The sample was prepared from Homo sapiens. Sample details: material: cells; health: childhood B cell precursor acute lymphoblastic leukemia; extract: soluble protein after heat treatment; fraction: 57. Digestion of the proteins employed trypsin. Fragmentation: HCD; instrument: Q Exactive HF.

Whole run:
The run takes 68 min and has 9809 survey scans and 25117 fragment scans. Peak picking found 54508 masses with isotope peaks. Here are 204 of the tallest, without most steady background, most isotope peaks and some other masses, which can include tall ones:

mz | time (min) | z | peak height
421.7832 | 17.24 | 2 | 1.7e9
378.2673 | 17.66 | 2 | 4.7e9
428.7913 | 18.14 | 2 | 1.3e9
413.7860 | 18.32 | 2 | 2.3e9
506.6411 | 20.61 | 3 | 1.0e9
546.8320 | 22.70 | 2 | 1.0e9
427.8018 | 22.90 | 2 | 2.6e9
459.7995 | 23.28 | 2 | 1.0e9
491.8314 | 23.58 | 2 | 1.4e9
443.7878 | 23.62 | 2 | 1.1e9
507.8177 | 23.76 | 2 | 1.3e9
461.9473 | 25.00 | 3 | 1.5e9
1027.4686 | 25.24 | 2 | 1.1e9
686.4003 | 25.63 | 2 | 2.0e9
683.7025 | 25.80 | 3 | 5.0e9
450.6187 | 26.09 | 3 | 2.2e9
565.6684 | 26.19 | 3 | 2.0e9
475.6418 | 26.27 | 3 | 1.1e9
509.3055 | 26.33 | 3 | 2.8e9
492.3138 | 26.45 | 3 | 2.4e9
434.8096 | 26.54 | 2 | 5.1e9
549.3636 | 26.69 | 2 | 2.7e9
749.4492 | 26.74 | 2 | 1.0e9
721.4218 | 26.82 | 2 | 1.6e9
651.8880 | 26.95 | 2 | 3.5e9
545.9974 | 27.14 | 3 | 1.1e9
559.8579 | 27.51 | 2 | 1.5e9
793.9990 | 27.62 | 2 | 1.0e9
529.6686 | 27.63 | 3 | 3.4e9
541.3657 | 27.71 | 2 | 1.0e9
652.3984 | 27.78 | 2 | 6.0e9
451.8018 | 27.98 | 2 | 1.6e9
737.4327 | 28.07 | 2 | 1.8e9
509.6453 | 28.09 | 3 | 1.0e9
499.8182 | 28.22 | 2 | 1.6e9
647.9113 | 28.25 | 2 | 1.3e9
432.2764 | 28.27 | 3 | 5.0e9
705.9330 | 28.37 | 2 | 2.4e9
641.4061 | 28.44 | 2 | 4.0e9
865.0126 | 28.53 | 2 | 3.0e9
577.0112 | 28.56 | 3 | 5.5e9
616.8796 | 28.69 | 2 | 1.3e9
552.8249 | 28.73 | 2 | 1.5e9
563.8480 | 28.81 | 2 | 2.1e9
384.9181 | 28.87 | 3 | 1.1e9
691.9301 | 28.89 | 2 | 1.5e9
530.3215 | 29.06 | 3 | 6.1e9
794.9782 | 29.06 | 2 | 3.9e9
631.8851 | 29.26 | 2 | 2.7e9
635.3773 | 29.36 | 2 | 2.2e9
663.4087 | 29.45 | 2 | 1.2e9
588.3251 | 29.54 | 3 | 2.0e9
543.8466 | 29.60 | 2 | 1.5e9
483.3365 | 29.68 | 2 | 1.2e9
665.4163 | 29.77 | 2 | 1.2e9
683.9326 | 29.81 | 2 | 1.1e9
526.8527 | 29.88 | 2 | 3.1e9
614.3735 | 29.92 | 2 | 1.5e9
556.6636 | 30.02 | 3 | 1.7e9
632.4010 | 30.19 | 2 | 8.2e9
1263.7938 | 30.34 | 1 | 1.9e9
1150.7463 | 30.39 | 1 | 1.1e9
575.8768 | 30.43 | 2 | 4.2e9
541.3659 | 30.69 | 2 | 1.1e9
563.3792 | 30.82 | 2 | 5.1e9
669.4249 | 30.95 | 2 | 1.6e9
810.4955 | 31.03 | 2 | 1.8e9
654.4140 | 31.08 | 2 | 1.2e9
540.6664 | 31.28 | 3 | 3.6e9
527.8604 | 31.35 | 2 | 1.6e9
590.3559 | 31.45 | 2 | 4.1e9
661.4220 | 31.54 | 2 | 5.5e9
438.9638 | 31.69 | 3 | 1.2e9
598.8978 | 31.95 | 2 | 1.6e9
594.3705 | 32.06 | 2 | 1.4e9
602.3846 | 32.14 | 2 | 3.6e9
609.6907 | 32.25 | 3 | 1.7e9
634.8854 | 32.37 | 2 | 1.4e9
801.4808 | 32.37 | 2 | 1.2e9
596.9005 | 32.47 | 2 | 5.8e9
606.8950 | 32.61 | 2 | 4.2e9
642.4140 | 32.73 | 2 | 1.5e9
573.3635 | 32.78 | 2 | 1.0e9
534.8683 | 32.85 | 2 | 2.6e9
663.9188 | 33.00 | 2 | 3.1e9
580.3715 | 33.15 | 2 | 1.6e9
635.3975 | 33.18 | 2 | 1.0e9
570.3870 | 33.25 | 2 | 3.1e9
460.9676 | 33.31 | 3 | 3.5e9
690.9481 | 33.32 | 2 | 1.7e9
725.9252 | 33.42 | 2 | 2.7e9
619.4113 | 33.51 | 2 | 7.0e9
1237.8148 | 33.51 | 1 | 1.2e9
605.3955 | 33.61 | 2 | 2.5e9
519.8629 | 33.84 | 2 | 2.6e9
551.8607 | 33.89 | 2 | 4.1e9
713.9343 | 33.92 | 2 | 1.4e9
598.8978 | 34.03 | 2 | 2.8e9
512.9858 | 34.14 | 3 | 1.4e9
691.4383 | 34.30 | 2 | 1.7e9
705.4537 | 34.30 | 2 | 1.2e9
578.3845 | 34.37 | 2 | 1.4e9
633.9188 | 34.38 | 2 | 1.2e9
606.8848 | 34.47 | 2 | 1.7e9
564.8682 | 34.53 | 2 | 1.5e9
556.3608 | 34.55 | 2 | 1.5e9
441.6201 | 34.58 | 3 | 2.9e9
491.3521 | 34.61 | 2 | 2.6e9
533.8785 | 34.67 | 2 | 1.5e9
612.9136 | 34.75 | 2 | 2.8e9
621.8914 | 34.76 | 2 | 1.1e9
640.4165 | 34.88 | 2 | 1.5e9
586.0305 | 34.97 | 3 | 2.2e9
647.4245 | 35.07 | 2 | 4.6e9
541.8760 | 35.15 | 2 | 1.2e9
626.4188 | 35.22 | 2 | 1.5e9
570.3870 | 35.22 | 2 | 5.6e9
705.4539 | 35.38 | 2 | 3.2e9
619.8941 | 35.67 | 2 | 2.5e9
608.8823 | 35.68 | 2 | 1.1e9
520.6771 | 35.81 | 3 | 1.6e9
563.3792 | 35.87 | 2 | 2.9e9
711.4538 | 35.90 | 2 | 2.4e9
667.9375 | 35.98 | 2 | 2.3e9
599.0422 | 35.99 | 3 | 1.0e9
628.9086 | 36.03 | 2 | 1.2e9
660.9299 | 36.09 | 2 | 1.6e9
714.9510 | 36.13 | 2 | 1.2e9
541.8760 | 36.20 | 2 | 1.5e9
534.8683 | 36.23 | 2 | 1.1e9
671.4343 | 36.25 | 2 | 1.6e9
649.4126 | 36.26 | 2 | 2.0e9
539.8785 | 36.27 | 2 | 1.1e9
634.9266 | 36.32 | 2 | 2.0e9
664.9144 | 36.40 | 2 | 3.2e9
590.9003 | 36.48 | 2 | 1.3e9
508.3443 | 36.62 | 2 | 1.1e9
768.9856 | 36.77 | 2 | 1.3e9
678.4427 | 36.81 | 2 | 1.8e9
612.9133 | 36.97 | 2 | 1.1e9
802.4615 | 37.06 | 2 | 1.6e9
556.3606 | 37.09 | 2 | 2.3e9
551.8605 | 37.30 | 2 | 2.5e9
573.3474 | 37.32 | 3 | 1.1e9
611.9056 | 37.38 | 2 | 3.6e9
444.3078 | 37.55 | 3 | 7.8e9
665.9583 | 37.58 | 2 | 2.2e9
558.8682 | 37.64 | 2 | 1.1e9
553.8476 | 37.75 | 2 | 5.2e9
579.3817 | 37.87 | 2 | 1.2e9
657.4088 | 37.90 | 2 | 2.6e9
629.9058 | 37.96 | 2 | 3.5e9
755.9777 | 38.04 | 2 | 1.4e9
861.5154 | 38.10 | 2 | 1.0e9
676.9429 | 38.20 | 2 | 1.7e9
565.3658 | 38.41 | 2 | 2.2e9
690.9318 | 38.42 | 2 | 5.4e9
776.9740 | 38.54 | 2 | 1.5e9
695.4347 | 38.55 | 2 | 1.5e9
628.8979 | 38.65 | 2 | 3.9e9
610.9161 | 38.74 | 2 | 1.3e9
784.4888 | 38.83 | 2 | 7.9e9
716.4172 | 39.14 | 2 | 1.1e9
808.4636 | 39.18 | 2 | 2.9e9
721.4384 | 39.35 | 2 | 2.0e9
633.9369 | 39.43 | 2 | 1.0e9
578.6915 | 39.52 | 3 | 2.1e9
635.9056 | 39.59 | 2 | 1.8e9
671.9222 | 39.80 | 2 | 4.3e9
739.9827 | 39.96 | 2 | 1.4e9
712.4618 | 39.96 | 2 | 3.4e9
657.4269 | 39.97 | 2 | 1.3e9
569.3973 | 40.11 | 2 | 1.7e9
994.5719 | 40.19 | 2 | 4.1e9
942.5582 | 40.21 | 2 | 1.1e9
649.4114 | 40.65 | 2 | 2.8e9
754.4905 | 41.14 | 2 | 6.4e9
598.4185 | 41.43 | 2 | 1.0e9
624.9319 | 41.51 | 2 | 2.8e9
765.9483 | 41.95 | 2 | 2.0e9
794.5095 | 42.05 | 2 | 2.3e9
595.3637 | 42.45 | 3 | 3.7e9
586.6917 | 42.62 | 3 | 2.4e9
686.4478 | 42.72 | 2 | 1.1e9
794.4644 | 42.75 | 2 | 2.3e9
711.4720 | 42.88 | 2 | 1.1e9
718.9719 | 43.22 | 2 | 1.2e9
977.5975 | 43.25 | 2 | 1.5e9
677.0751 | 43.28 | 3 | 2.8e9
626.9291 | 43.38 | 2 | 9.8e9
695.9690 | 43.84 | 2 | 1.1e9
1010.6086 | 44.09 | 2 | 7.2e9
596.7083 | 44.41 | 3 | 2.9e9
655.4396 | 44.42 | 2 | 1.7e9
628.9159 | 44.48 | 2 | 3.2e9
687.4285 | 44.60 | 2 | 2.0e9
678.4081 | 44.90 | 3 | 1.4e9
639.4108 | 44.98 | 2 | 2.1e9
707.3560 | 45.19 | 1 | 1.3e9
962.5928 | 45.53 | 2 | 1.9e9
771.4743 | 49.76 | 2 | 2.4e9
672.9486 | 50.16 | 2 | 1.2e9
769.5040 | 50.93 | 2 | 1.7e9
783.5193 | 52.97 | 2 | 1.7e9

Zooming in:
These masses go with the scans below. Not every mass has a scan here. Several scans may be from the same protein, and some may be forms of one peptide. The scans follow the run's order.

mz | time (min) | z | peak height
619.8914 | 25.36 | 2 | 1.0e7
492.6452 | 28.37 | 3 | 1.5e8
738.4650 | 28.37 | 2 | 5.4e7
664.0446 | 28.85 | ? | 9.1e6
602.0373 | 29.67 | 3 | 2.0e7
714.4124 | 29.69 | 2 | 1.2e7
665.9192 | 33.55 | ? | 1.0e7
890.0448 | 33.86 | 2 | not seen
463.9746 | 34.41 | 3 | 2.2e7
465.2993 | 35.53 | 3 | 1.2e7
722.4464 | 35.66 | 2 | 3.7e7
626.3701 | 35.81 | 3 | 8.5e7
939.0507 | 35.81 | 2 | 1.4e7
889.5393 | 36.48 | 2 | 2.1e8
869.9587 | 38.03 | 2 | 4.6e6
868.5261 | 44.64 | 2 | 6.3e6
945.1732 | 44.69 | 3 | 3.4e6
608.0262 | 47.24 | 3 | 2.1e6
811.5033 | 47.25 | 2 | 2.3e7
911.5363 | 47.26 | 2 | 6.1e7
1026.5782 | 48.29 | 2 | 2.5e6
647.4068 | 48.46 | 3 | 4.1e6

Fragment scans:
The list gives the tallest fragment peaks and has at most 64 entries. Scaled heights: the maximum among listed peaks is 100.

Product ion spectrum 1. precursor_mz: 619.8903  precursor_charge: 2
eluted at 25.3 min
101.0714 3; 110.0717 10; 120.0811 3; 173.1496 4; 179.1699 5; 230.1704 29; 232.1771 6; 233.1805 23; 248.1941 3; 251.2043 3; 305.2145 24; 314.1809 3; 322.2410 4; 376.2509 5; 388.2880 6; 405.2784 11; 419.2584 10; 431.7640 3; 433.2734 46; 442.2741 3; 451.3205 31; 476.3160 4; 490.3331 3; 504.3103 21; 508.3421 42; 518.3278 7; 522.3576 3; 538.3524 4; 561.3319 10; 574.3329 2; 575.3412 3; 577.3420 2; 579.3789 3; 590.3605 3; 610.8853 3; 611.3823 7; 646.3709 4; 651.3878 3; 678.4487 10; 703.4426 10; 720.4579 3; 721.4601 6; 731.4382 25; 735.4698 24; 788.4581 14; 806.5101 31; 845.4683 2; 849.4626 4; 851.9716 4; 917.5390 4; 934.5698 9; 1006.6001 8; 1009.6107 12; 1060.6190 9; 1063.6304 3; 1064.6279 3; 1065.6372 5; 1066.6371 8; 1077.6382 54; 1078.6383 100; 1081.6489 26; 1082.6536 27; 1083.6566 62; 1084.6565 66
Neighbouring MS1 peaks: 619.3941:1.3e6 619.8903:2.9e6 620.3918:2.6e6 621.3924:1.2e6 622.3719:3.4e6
Fragment matches:
ion	m/z
immonium Q	101.07
cleaved tag	305.21
a1	405.28
b1	433.27
y1	451.32
a2	476.32
y2-H2O	490.33
b2	504.31
y2	508.34
b3	561.33
p-H2O++	610.89
p-NH3++	611.38
y4	678.45
a5	703.44
b5	731.44
y5	735.47
b6	788.46
y6	806.51
Match: [TMTpro]-QAGGIGK[TMTpro] (very likely)
From: WASH complex subunit 1 (WASHC1, A8K0Z3) (or a close relative)

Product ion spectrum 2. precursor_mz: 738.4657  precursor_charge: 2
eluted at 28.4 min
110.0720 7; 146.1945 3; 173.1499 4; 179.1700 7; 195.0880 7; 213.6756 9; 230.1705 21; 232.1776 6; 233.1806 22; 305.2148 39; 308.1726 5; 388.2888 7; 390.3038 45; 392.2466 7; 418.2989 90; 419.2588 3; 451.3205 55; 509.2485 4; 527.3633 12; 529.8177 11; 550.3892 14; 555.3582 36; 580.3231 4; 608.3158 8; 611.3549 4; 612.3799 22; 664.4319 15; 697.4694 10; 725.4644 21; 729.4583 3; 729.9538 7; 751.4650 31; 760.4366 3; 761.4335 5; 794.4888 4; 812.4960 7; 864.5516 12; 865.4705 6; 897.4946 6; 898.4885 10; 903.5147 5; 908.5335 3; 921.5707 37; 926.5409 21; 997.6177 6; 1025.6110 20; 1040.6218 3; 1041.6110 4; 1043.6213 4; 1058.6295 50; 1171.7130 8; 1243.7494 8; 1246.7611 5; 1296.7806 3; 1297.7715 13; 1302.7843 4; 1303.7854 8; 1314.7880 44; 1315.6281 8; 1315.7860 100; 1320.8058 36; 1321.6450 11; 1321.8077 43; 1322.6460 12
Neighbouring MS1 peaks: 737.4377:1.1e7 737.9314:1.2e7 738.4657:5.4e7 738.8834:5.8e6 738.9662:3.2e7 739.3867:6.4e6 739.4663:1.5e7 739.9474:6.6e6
Fragment matches:
ion	m/z
immonium H	110.07
int HG	195.09
cleaved tag	305.21
int HGL	308.17
a1	390.30
b1	418.30
y1	451.32
a2	527.36
y7++	529.82
y2	550.39
b2	555.36
b3	612.38
y3	664.43
a4	697.47
b4	725.46
p-H2O++	729.46
p-NH3++	729.95
y4	751.47
b5-H2O	794.49
b5	812.50
y5	864.55
b6-H2O	908.53
y6	921.57
b6	926.54
a7	997.62
b7	1025.61
y7-H2O	1040.62
y7-NH3	1041.61
y7	1058.63
Match: [TMTpro]-IHGLSNVK[TMTpro] (near certain)
From: Isocitrate dehydrogenase [NADP], mitochondrial (IDH2, P48735)

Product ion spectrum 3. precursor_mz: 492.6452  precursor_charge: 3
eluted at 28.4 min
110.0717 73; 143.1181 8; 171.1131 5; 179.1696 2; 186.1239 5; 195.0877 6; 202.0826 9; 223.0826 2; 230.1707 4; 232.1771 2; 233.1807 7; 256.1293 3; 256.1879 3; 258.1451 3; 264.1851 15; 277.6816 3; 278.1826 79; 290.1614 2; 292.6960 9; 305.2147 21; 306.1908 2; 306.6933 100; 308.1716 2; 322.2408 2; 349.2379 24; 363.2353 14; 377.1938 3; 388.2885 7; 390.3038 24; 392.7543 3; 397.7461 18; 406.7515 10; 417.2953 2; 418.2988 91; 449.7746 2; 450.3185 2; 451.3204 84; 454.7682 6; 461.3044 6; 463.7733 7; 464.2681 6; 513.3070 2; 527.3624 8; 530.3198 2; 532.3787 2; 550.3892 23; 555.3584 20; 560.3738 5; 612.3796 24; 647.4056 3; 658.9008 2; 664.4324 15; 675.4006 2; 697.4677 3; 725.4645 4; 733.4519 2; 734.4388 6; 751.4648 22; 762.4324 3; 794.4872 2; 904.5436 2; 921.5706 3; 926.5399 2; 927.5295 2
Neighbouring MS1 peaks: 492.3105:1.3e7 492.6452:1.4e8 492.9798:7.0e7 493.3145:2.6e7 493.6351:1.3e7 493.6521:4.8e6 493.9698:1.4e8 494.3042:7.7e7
The same neutral mass as scan 2, at another charge and at about the same time. Recurring here: scan 2's b3, b4, b6, y1, y2, y3, y4 and y6.
Fragment matches:
ion	m/z
immonium H	110.07
int GL-CO	143.12
int GL	171.11
int HG	195.09
int SN	202.08
int GLS	258.15
b2++	278.18
cleaved tag	305.21
b3++	306.69
int HGL	308.17
b4++	363.24
a1	390.30
b5-H2O++	397.75
b5++	406.75
b1	418.30
y1	451.32
b6-H2O++	454.77
b6++	463.77
b7++	513.31
a2	527.36
y2-H2O	532.38
y2	550.39
b2	555.36
b3	612.38
y3-NH3	647.41
y3	664.43
a4	697.47
b4	725.46
y4-H2O	733.45
y4-NH3	734.44
y4	751.46
b5-H2O	794.49
y6-NH3	904.54
y6	921.57
b6	926.54
Match: [TMTpro]-IHGLSNVK[TMTpro] (near certain)
From: Isocitrate dehydrogenase [NADP], mitochondrial (IDH2, P48735)

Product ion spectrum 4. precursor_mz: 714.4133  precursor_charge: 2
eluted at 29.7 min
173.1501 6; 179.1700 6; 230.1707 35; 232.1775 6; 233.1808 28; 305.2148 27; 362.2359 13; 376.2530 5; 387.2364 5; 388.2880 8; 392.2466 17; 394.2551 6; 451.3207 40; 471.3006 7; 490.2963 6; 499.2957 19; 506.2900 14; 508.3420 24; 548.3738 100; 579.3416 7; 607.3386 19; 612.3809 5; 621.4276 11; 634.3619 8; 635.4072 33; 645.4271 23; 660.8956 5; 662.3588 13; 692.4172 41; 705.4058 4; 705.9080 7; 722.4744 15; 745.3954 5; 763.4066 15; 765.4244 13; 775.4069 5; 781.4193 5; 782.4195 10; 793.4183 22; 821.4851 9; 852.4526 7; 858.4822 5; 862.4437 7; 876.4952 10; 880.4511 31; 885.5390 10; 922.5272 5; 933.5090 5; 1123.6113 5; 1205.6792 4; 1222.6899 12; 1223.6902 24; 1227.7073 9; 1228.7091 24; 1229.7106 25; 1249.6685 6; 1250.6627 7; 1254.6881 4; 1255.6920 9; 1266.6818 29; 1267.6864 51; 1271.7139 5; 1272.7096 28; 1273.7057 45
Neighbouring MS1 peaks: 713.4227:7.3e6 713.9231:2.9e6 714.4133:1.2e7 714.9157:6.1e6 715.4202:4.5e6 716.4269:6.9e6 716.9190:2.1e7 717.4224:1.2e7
Fragment matches:
ion	m/z
cleaved tag	305.21
b1	392.25
y1	451.32
b2	506.29
y2	548.37
a3	579.34
b3	607.34
y3	635.41
p-H2O++	705.41
p-H2O++ iso1	705.91
a4	765.42
b4-H2O	775.41
b4	793.42
y4	821.49
a5	852.45
b5-H2O	862.44
b5	880.45
y5	922.53
Match: [TMTpro]-SNTWSPK[TMTpro] (near certain)
From: Protein unc-13 homolog C (UNC13C, Q8NB66) (or a close relative)

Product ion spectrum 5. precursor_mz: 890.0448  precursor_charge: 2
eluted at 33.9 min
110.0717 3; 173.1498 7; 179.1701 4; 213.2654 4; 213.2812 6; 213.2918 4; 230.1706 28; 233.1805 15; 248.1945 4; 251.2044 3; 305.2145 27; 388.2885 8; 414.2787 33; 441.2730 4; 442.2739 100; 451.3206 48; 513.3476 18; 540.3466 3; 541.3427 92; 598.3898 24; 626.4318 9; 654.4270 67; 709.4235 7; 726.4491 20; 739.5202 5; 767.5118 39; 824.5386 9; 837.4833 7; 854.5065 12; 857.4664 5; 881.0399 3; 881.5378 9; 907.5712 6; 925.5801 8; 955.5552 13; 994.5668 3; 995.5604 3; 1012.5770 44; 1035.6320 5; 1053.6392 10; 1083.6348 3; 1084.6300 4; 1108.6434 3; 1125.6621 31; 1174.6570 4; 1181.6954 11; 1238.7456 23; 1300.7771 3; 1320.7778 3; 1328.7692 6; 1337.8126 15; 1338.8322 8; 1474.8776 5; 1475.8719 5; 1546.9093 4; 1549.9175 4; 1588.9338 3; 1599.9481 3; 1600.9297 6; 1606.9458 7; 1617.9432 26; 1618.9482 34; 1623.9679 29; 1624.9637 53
Fragment matches:
ion	m/z
immonium H	110.07
cleaved tag	305.21
a1	414.28
b1	442.27
y1	451.32
a2	513.35
b2	541.34
y2	598.39
a3	626.43
b3	654.43
y3-NH3	709.42
y3	726.45
a4	739.52
b4	767.51
b5	824.54
y4-NH3	837.48
y4	854.51
p-H2O++	881.04
p-NH3++	881.54
b6-H2O	907.57
b6	925.58
y5	955.56
y6-H2O	994.57
y6	1012.58
b7-H2O	1035.63
b7	1053.64
y7-NH3	1108.64
y7	1125.66
b8	1181.70
y8	1238.75
a9	1300.78
y9-NH3	1320.78
b9	1328.77
y9	1337.81
Match: [TMTpro]-HVILGTQQFK[TMTpro] (near certain)
From: Eukaryotic translation initiation factor 3 subunit D (EIF3D, O15371)

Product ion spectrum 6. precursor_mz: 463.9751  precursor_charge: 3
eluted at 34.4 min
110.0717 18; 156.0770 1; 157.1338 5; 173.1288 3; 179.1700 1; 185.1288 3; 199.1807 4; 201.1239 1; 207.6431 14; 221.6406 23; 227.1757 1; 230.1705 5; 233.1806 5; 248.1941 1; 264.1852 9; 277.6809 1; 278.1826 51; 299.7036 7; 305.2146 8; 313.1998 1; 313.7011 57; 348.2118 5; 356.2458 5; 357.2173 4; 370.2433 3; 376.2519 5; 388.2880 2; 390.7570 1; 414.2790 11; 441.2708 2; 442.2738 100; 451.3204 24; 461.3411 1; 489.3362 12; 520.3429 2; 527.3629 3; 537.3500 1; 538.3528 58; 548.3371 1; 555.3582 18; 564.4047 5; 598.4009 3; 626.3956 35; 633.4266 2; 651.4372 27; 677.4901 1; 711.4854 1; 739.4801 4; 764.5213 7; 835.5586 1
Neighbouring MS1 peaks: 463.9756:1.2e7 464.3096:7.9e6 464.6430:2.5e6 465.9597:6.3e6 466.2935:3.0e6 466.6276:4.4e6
Fragment matches:
ion	m/z
immonium H	110.07
int LA-CO	157.13
int LS-CO	173.13
int LA	185.13
int IL-CO	199.18
int LS	201.12
b1++	221.64
int IL	227.18
b2++	278.18
cleaved tag	305.21
b3++	313.70
b4++	370.24
a1	414.28
b1	442.27
y1	451.32
y2-H2O	520.34
a2	527.36
b2-H2O	537.35
y2	538.35
b2	555.36
a3	598.40
b3	626.40
y3-H2O	633.43
y3	651.44
a4	711.49
b4	739.48
y4	764.52
y5	835.56
Match: [TMTpro]-HLAILSK[TMTpro] (near certain)
From: Thioredoxin domain-containing protein 9 (TXNDC9, O14530)

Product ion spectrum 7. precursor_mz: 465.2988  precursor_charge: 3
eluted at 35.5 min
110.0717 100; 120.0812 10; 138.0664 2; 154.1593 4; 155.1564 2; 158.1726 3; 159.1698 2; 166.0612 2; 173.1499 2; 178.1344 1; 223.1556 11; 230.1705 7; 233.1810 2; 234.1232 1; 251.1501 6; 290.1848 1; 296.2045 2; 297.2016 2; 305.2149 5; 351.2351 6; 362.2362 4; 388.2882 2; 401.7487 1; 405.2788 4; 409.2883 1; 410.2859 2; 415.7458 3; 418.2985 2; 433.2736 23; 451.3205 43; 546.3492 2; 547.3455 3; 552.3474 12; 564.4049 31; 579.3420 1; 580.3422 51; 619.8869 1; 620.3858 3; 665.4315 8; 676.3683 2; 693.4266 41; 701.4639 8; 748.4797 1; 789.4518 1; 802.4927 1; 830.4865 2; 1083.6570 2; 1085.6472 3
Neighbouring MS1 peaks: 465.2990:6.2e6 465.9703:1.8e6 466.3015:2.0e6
Fragment matches:
ion	m/z
immonium H	110.07
immonium F	120.08
int LH-CO	223.16
int LH	251.15
cleaved tag	305.21
y3++	351.24
b1	362.24
a2	405.28
b5++	415.75
b2	433.27
y1	451.32
a3	552.35
y2	564.40
b3	580.34
a4	665.43
b4	693.43
y3	701.46
a5	802.49
b5	830.49
Match: [TMTpro]-GAFLHIK[TMTpro] (near certain)
From: Programmed cell death 6-interacting protein (PDCD6IP, Q8WUM4)

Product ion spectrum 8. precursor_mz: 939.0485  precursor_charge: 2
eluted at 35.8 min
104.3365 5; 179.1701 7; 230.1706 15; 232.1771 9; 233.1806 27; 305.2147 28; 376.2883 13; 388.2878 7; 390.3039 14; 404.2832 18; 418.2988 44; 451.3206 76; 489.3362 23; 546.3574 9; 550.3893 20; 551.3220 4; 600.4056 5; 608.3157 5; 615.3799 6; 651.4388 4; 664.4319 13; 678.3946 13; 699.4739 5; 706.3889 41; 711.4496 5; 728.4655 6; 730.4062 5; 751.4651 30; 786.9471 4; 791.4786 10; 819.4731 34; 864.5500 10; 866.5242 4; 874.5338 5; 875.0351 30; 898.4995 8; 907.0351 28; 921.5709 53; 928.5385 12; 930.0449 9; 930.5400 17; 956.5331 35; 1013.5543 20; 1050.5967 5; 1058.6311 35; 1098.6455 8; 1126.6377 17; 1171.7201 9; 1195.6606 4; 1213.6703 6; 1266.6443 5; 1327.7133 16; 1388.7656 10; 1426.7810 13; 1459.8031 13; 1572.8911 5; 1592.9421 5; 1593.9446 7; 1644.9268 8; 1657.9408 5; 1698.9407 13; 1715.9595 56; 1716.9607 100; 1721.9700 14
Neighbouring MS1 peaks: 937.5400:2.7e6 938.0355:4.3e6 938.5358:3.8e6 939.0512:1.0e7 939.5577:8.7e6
Relative to scan 2, the neutral mass is about 401.17 Da heavier. The peaks in common include that scan's b1, y1, y2, y3, y4, y5, y6 and y7. Moved by the same mass: scan 2's b2 to 956.53 (b6 here), b3 to 1013.55 (b7 here), b4 to 1126.64 (b8 here), b5 to 1213.67 (b9 here), b6 to 1327.71 (b10 here).
Fragment matches:
ion	m/z
cleaved tag	305.21
a1	390.30
b1	418.30
y1	451.32
b2	489.34
b3	546.36
y2	550.39
y3	664.43
a4	678.39
b4	706.39
y11++	730.41
y4	751.47
a5	791.48
b5	819.47
y5	864.55
y6	921.57
a6	928.54
p-H2O++	930.04
p-NH3++	930.54
b6	956.53
b7	1013.55
y7	1058.63
a8	1098.65
b8	1126.64
y8	1171.72
b9-H2O	1195.66
b9	1213.67
b10	1327.71
y10	1388.77
b11	1426.78
y11	1459.80
Match: [TMTpro]-LAGC[Carbamidomethyl]IHGLSNVK[TMTpro] (near certain)
From: Isocitrate dehydrogenase [NADP], mitochondrial (IDH2, P48735)

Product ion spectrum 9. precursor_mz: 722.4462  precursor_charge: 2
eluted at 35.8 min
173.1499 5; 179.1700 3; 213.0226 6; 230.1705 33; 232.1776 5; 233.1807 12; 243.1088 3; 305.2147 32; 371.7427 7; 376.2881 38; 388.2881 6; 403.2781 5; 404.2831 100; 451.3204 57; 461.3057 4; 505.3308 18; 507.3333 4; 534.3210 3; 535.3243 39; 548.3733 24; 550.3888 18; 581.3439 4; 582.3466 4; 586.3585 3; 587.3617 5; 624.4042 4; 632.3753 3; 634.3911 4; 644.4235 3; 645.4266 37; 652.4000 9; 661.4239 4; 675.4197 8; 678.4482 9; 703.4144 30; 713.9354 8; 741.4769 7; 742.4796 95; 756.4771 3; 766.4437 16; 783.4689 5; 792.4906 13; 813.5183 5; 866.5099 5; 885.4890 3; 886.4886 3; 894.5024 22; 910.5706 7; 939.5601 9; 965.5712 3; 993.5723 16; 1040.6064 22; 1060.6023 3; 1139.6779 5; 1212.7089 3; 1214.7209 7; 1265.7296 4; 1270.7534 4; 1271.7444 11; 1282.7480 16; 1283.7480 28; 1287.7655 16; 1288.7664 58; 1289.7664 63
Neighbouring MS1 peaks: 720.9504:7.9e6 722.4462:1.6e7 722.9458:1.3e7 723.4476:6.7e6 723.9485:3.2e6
Fragment matches:
ion	m/z
cleaved tag	305.21
a1	376.29
b1	404.28
y1	451.32
b2	505.33
y2	550.39
a3	624.40
b3-H2O	634.39
b3	652.40
y3-NH3	661.42
y3	678.45
p-NH3++	713.94
b4	766.44
y4	792.49
a5	866.51
b5	894.50
y5	939.56
a6	965.57
b6	993.57
y6	1040.61
Match: [TMTpro]-VTFNQVK[TMTpro] (near certain)
From: Tryptophan--tRNA ligase, cytoplasmic (WARS1, P23381)

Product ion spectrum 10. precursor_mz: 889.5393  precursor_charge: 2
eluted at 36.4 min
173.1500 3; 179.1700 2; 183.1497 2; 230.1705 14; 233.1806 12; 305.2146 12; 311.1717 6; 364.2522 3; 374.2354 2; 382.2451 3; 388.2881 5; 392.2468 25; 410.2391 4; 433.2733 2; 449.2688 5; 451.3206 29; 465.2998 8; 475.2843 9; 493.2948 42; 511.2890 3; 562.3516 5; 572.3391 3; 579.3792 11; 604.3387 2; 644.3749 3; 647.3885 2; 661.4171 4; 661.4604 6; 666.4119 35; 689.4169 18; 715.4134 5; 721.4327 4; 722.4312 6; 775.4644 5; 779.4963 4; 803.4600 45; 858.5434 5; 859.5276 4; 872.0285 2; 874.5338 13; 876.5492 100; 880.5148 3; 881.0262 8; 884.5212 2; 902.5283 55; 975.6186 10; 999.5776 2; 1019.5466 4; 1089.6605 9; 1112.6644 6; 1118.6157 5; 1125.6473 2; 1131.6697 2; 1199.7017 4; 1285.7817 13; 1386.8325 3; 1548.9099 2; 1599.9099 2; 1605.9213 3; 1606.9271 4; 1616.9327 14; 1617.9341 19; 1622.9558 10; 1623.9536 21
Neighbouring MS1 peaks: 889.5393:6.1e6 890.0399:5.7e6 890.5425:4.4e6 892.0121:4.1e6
Fragment matches:
ion	m/z
cleaved tag	305.21
int PVN	311.17
a1	364.25
b1	392.25
int PVNV	410.24
y1	451.32
a2	465.30
b2-H2O	475.28
b2	493.29
a3	562.35
b3-H2O	572.34
y2	579.38
a4	661.42
y3	666.41
b4	689.42
a5	775.46
y4	779.50
b5	803.46
y5-H2O	858.54
y5-NH3	859.53
a6	874.53
y5	876.55
p-NH3++	881.03
b6-H2O	884.52
b6	902.53
y6	975.62
b7	999.58
y7	1089.66
b8	1112.66
b9	1199.70
y9	1285.78
y10	1386.83
Match: [TMTpro]-STPVNVPISQK[TMTpro] (near certain)
From: Programmed cell death 6-interacting protein (PDCD6IP, Q8WUM4)

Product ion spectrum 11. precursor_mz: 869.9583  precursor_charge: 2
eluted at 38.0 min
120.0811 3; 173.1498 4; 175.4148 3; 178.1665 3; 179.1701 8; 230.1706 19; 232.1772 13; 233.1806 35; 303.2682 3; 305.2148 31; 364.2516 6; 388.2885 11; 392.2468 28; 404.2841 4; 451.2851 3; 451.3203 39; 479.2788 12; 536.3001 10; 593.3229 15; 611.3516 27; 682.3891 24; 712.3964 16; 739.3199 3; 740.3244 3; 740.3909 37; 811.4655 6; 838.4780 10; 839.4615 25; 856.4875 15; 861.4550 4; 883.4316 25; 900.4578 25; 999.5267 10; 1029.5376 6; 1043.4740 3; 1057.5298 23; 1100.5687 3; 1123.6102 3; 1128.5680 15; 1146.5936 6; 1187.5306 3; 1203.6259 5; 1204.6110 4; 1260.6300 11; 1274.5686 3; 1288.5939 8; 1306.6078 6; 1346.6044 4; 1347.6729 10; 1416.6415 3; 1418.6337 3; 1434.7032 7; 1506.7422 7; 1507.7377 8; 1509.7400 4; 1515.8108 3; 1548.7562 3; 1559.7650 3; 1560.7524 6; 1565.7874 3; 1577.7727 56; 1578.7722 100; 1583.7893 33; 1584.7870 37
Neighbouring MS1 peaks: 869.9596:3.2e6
Fragment matches:
ion	m/z
immonium F	120.08
cleaved tag	305.21
a1	364.25
b1	392.25
a2	451.29
y1	451.32
b2	479.28
b3	536.30
b4	593.32
y2	611.35
y3	682.39
a5	712.40
b5	740.39
a6	811.47
b6	839.46
y4-NH3	883.43
y4	900.46
y5	999.53
a7	1029.54
b7	1057.53
a8	1100.57
b8	1128.57
y6	1146.59
y7	1203.63
y8	1260.63
b9	1288.59
y9	1347.67
Match: [TMTpro]-SSGGFVW[Dioxidation]AC[Carbamidomethyl]K[TMTpro] (very likely)
From: Isocitrate dehydrogenase [NADP], mitochondrial (IDH2, P48735)

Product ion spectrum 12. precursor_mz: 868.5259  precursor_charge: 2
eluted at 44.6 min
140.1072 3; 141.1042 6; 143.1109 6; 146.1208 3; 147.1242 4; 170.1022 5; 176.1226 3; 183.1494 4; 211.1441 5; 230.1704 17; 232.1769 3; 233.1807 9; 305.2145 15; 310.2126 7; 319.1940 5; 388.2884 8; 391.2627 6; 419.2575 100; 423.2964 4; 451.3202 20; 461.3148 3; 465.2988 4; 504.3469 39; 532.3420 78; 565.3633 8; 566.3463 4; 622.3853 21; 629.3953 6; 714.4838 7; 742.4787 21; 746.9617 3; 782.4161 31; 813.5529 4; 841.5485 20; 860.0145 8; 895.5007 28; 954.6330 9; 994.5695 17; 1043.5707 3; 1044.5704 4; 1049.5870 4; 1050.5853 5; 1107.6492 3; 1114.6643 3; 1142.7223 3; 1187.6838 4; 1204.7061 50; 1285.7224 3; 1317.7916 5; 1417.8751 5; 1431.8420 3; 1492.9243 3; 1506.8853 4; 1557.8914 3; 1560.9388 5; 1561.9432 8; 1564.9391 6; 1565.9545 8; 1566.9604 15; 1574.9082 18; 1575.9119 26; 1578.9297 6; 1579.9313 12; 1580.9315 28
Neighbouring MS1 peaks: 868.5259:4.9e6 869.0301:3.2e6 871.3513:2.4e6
Fragment matches:
ion	m/z
int IP-CO	183.15
int IP	211.14
cleaved tag	305.21
int PIV	310.21
a1	391.26
b1	419.26
int IPIV	423.30
y1	451.32
a2	504.35
b2	532.34
y2	565.36
y3	622.39
b3	629.40
a4	714.48
b4	742.48
y4	782.42
a5	813.55
b5	841.55
p-NH3++	860.01
y5	895.50
b6	954.63
y6	994.57
y7	1107.65
b7	1114.66
y8-NH3	1187.68
y8	1204.71
b9	1285.72
y9	1317.79
Match: [TMTpro]-NIPIVLC[Carbamidomethyl]GNK[TMTpro] (near certain)
From: GTP-binding nuclear protein Ran (RAN, P62826)

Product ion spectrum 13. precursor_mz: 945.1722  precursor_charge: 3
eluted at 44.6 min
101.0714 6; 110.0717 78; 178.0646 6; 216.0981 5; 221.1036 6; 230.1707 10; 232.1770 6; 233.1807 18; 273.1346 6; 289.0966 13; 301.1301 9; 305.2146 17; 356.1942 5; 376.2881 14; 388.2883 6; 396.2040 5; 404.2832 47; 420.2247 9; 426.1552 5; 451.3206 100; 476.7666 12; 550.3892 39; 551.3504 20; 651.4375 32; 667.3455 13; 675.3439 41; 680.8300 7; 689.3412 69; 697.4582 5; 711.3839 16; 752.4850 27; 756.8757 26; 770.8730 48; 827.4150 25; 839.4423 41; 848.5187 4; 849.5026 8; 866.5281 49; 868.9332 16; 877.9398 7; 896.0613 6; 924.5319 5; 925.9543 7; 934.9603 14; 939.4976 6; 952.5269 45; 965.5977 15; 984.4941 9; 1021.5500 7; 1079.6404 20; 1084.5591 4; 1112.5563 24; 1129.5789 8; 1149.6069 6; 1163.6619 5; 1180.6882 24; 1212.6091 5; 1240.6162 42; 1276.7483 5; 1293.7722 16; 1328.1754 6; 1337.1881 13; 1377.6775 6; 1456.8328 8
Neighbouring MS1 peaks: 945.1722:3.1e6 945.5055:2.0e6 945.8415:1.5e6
Fragment matches:
ion	m/z
immonium Q	101.07
immonium H	110.07
int TN	216.10
int HY-CO	273.13
int C[Carbamidomethyl]Q	289.10
int HY	301.13
cleaved tag	305.21
a1	376.29
b1	404.28
int C[Carbamidomethyl]QH	426.16
y1	451.32
y2	550.39
b2	551.35
y3	651.44
b8-NH3++	680.83
b8++	689.34
b3	711.38
y4	752.49
b9++	770.87
b10++	827.42
b4	839.44
y5-H2O	848.52
y5-NH3	849.50
y5	866.53
b11-H2O++	868.93
b11++	877.94
a5	924.53
b12-H2O++	925.95
b12++	934.96
p-NH3+++	939.50
b5	952.53
y6	965.60
b13++	984.49
y7	1079.64
a6	1084.56
b6	1112.56
y8-NH3	1163.66
y8	1180.69
b7	1240.62
y9-NH3	1276.75
y9	1293.77
b8	1377.68
y10	1456.83
Match: [TMTpro]-VFC[Carbamidomethyl]QIC[Carbamidomethyl]QHYLTNVNTTVK[TMTpro] (near certain)
From: Cohesin subunit SA-2 (STAG2, Q8N3U4)

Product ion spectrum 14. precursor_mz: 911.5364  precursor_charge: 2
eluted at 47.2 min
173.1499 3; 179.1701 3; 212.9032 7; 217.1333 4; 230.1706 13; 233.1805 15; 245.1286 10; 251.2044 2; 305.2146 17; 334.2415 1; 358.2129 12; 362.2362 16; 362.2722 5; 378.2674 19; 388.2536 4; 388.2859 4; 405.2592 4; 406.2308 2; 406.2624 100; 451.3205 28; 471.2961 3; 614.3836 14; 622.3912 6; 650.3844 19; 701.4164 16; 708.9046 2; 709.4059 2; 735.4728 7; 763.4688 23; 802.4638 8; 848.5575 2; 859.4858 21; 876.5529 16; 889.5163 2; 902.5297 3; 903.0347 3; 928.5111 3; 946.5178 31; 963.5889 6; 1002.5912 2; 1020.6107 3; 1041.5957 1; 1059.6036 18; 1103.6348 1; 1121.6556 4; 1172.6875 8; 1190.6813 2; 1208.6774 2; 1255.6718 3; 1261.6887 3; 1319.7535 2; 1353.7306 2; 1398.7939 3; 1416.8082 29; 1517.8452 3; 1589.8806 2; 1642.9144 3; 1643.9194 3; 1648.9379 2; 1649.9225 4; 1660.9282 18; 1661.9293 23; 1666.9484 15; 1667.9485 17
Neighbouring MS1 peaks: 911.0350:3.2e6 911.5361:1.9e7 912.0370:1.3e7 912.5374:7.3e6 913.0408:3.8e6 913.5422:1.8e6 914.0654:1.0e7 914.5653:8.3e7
Fragment matches:
ion	m/z
int PF-CO	217.13
int PF	245.13
cleaved tag	305.21
int PFL	358.21
a1	378.27
b1	406.26
y1	451.32
int PFLL	471.30
y2	614.38
a3	622.39
b3	650.38
y3	701.42
y10++	708.90
y10++ iso1	709.41
a4	735.47
b4	763.47
y4	802.46
a5	848.56
y5	859.49
b5	876.55
p-H2O++	902.53
p-H2O++ iso1	903.03
y6-H2O	928.51
y6	946.52
b6	963.59
b7-H2O	1002.59
b7	1020.61
y7-H2O	1041.60
y7	1059.60
b8-H2O	1103.63
b8	1121.66
y8	1172.69
b9-H2O	1190.68
b9	1208.68
y9	1319.75
b10-H2O	1353.73
y10-H2O	1398.79
y10	1416.81
Match: [TMTpro]-TPFLLSGTSYK[TMTpro] (near certain)
From: Trifunctional enzyme subunit beta, mitochondrial (HADHB, P55084)

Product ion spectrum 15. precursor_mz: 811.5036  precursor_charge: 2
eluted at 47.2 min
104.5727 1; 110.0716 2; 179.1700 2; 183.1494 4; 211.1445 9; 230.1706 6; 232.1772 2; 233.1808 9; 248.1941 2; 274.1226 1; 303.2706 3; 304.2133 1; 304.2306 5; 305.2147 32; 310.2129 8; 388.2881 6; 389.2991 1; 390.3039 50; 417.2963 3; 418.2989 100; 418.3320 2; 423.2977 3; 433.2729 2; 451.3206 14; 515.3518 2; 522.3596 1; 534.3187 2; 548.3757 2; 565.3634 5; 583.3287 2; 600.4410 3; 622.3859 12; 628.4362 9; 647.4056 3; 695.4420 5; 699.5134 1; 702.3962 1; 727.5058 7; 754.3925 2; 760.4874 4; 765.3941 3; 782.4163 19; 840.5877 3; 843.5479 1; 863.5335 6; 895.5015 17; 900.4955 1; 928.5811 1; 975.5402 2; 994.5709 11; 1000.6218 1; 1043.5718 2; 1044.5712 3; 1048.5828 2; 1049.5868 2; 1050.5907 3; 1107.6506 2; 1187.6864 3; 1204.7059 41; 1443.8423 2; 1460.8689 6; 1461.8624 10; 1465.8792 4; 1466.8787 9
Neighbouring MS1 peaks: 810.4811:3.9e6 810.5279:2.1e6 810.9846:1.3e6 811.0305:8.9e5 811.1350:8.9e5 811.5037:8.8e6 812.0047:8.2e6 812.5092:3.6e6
Against scan 12, the neutral mass is about 114.04 Da lighter. The peaks in common include scan 12's y1, y2, y3, y4, y5, y6, y7 and y8. Moved by the same mass: that scan's b2 to 418.30 (b1 here), b3 to 515.35 (b2 here), b4 to 628.44 (b3 here), b5 to 727.51 (b4 here), b6 to 840.59 (b5 here).
Fragment matches:
ion	m/z
int PI-CO	183.15
int PI	211.14
int LC[Carbamidomethyl]	274.12
cleaved tag	305.21
int PIV	310.21
a1	390.30
b1	418.30
int PIVL	423.30
y1	451.32
b2	515.35
y2	565.36
int PIVLC[Carbamidomethyl]	583.33
a3	600.44
y3	622.39
b3	628.44
a4	699.51
b4	727.51
y4-NH3	765.39
y4	782.42
b5	840.59
y5	895.50
y6	994.57
b6	1000.62
y7	1107.65
y8-NH3	1187.69
y8	1204.71
Match: [TMTpro]-IPIVLC[Carbamidomethyl]GNK[TMTpro] (near certain)
From: GTP-binding nuclear protein Ran (RAN, P62826)

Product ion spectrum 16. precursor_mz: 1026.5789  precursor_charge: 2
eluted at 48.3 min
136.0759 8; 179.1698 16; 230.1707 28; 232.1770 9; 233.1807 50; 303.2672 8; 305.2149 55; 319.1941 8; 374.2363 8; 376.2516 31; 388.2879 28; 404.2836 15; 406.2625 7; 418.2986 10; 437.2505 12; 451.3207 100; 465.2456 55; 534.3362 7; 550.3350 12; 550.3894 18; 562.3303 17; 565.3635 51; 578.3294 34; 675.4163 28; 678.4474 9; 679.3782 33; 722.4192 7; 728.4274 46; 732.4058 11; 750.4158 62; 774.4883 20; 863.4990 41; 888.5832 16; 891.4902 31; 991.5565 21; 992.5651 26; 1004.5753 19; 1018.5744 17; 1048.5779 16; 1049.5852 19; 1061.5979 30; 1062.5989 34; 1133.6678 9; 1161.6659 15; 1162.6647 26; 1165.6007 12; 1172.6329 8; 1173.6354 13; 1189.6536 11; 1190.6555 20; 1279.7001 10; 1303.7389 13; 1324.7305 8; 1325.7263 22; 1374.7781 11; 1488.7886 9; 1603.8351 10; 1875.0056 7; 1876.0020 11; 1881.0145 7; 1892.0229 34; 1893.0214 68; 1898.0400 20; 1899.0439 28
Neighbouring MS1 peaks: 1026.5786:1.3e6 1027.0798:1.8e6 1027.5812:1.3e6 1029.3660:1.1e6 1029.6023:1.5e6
Fragment matches:
ion	m/z
immonium Y	136.08
cleaved tag	305.21
a1	437.25
y1	451.32
b1	465.25
a2	550.34
y2	565.36
b2	578.33
b3	679.38
a4	722.42
y3	728.43
b4-H2O	732.41
b4	750.42
b5	863.50
y4	891.49
b6	991.56
y5	1004.58
b7	1048.58
b7 iso1	1049.59
y6	1061.60
y6 iso1	1062.60
a8	1133.67
b8	1161.67
y7-NH3	1172.63
y7	1189.65
b9	1324.73
Match: [TMTpro]-C[Carbamidomethyl]LTALQGLYYNK[TMTpro] (near certain)
From: Cohesin subunit SA-2 (STAG2, Q8N3U4)

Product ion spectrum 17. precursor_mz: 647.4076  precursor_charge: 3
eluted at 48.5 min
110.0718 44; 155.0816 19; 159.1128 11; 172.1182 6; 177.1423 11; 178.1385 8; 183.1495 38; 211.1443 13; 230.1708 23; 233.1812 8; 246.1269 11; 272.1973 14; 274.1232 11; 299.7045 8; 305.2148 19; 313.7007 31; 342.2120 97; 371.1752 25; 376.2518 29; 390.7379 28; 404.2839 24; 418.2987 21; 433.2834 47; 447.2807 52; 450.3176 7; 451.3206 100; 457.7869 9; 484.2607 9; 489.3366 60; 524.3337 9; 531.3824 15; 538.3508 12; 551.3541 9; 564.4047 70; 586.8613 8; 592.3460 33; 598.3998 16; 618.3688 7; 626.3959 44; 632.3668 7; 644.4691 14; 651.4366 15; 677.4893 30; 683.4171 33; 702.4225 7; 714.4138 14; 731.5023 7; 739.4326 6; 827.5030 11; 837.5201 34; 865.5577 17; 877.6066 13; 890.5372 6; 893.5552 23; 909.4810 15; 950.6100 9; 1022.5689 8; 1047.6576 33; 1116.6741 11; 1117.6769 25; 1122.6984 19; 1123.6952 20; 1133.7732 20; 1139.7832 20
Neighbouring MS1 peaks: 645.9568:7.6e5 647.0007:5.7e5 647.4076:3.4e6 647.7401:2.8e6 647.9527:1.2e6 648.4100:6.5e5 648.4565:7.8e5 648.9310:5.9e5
Fragment matches:
ion	m/z
immonium H	110.07
int GP	155.08
int PL-CO	183.15
int PL	211.14
int LC[Carbamidomethyl]-CO	246.13
int LC[Carbamidomethyl]	274.12
cleaved tag	305.21
b3++	313.70
b4++	342.21
int PLC[Carbamidomethyl]	371.18
b1	376.25
b5++	390.74
b6++	447.28
y1	451.32
int LPLC[Carbamidomethyl]	484.26
b2	489.34
y6++	524.33
y2	564.40
a3	598.40
b3	626.40
b9++	632.37
y3	677.49
b4	683.42
y4	837.52
a6	865.56
b6	893.56
y5	950.61
y6	1047.66
Match: [TMTpro]-ALHGPLPLC[Carbamidomethyl]LLK[TMTpro] (near certain)
From: Macrophage immunometabolism regulator (MACIR, Q96GV9)

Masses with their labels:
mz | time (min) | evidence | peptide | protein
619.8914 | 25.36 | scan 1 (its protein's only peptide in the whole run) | [TMTpro]-QAGGIGK[TMTpro] | WASHC1 (or a close relative) (rests on one peptide)
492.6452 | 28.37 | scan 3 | [TMTpro]-IHGLSNVK[TMTpro] | IDH2
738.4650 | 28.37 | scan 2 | [TMTpro]-IHGLSNVK[TMTpro] | IDH2
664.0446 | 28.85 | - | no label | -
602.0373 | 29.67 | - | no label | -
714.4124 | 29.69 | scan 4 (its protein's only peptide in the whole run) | [TMTpro]-SNTWSPK[TMTpro] | UNC13C (or a close relative) (rests on one peptide)
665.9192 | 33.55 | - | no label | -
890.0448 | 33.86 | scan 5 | [TMTpro]-HVILGTQQFK[TMTpro] | EIF3D
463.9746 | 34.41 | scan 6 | [TMTpro]-HLAILSK[TMTpro] | TXNDC9
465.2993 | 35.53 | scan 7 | [TMTpro]-GAFLHIK[TMTpro] | PDCD6IP
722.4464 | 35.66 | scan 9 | [TMTpro]-VTFNQVK[TMTpro] | WARS1
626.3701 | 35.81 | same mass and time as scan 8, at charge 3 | [TMTpro]-LAGC[Carbamidomethyl]IHGLSNVK[TMTpro] | IDH2
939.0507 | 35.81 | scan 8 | [TMTpro]-LAGC[Carbamidomethyl]IHGLSNVK[TMTpro] | IDH2
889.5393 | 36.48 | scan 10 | [TMTpro]-STPVNVPISQK[TMTpro] | PDCD6IP
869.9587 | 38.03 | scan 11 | [TMTpro]-SSGGFVW[Dioxidation]AC[Carbamidomethyl]K[TMTpro] | IDH2
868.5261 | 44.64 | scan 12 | [TMTpro]-NIPIVLC[Carbamidomethyl]GNK[TMTpro] | RAN
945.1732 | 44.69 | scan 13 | [TMTpro]-VFC[Carbamidomethyl]QIC[Carbamidomethyl]QHYLTNVNTTVK[TMTpro] | STAG2
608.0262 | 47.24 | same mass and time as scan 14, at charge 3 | [TMTpro]-TPFLLSGTSYK[TMTpro] | HADHB
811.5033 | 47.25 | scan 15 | [TMTpro]-IPIVLC[Carbamidomethyl]GNK[TMTpro] | RAN
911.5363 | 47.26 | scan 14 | [TMTpro]-TPFLLSGTSYK[TMTpro] | HADHB
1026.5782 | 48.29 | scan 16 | [TMTpro]-C[Carbamidomethyl]LTALQGLYYNK[TMTpro] | STAG2
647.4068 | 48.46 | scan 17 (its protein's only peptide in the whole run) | [TMTpro]-ALHGPLPLC[Carbamidomethyl]LLK[TMTpro] | MACIR (rests on one peptide)

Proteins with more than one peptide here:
- Scans 2, 3, 8 and 11: 3 peptides of Isocitrate dehydrogenase [NADP], mitochondrial (IDH2, P48735). These scans cover residues 300-309 and 415-426 of its 452 residues.
- Scans 7 and 10: 2 peptides of Programmed cell death 6-interacting protein (PDCD6IP, Q8WUM4). These scans cover residues 158-164 and 340-350 of its 868 residues.
- Scans 12 and 15: 2 peptides of GTP-binding nuclear protein Ran (RAN, P62826). These scans cover residues 114-123 of its 216 residues.
- Scans 13 and 16: 2 peptides of Cohesin subunit SA-2 (STAG2, Q8N3U4). These scans cover residues 347-358 and 767-784 of its 1231 residues.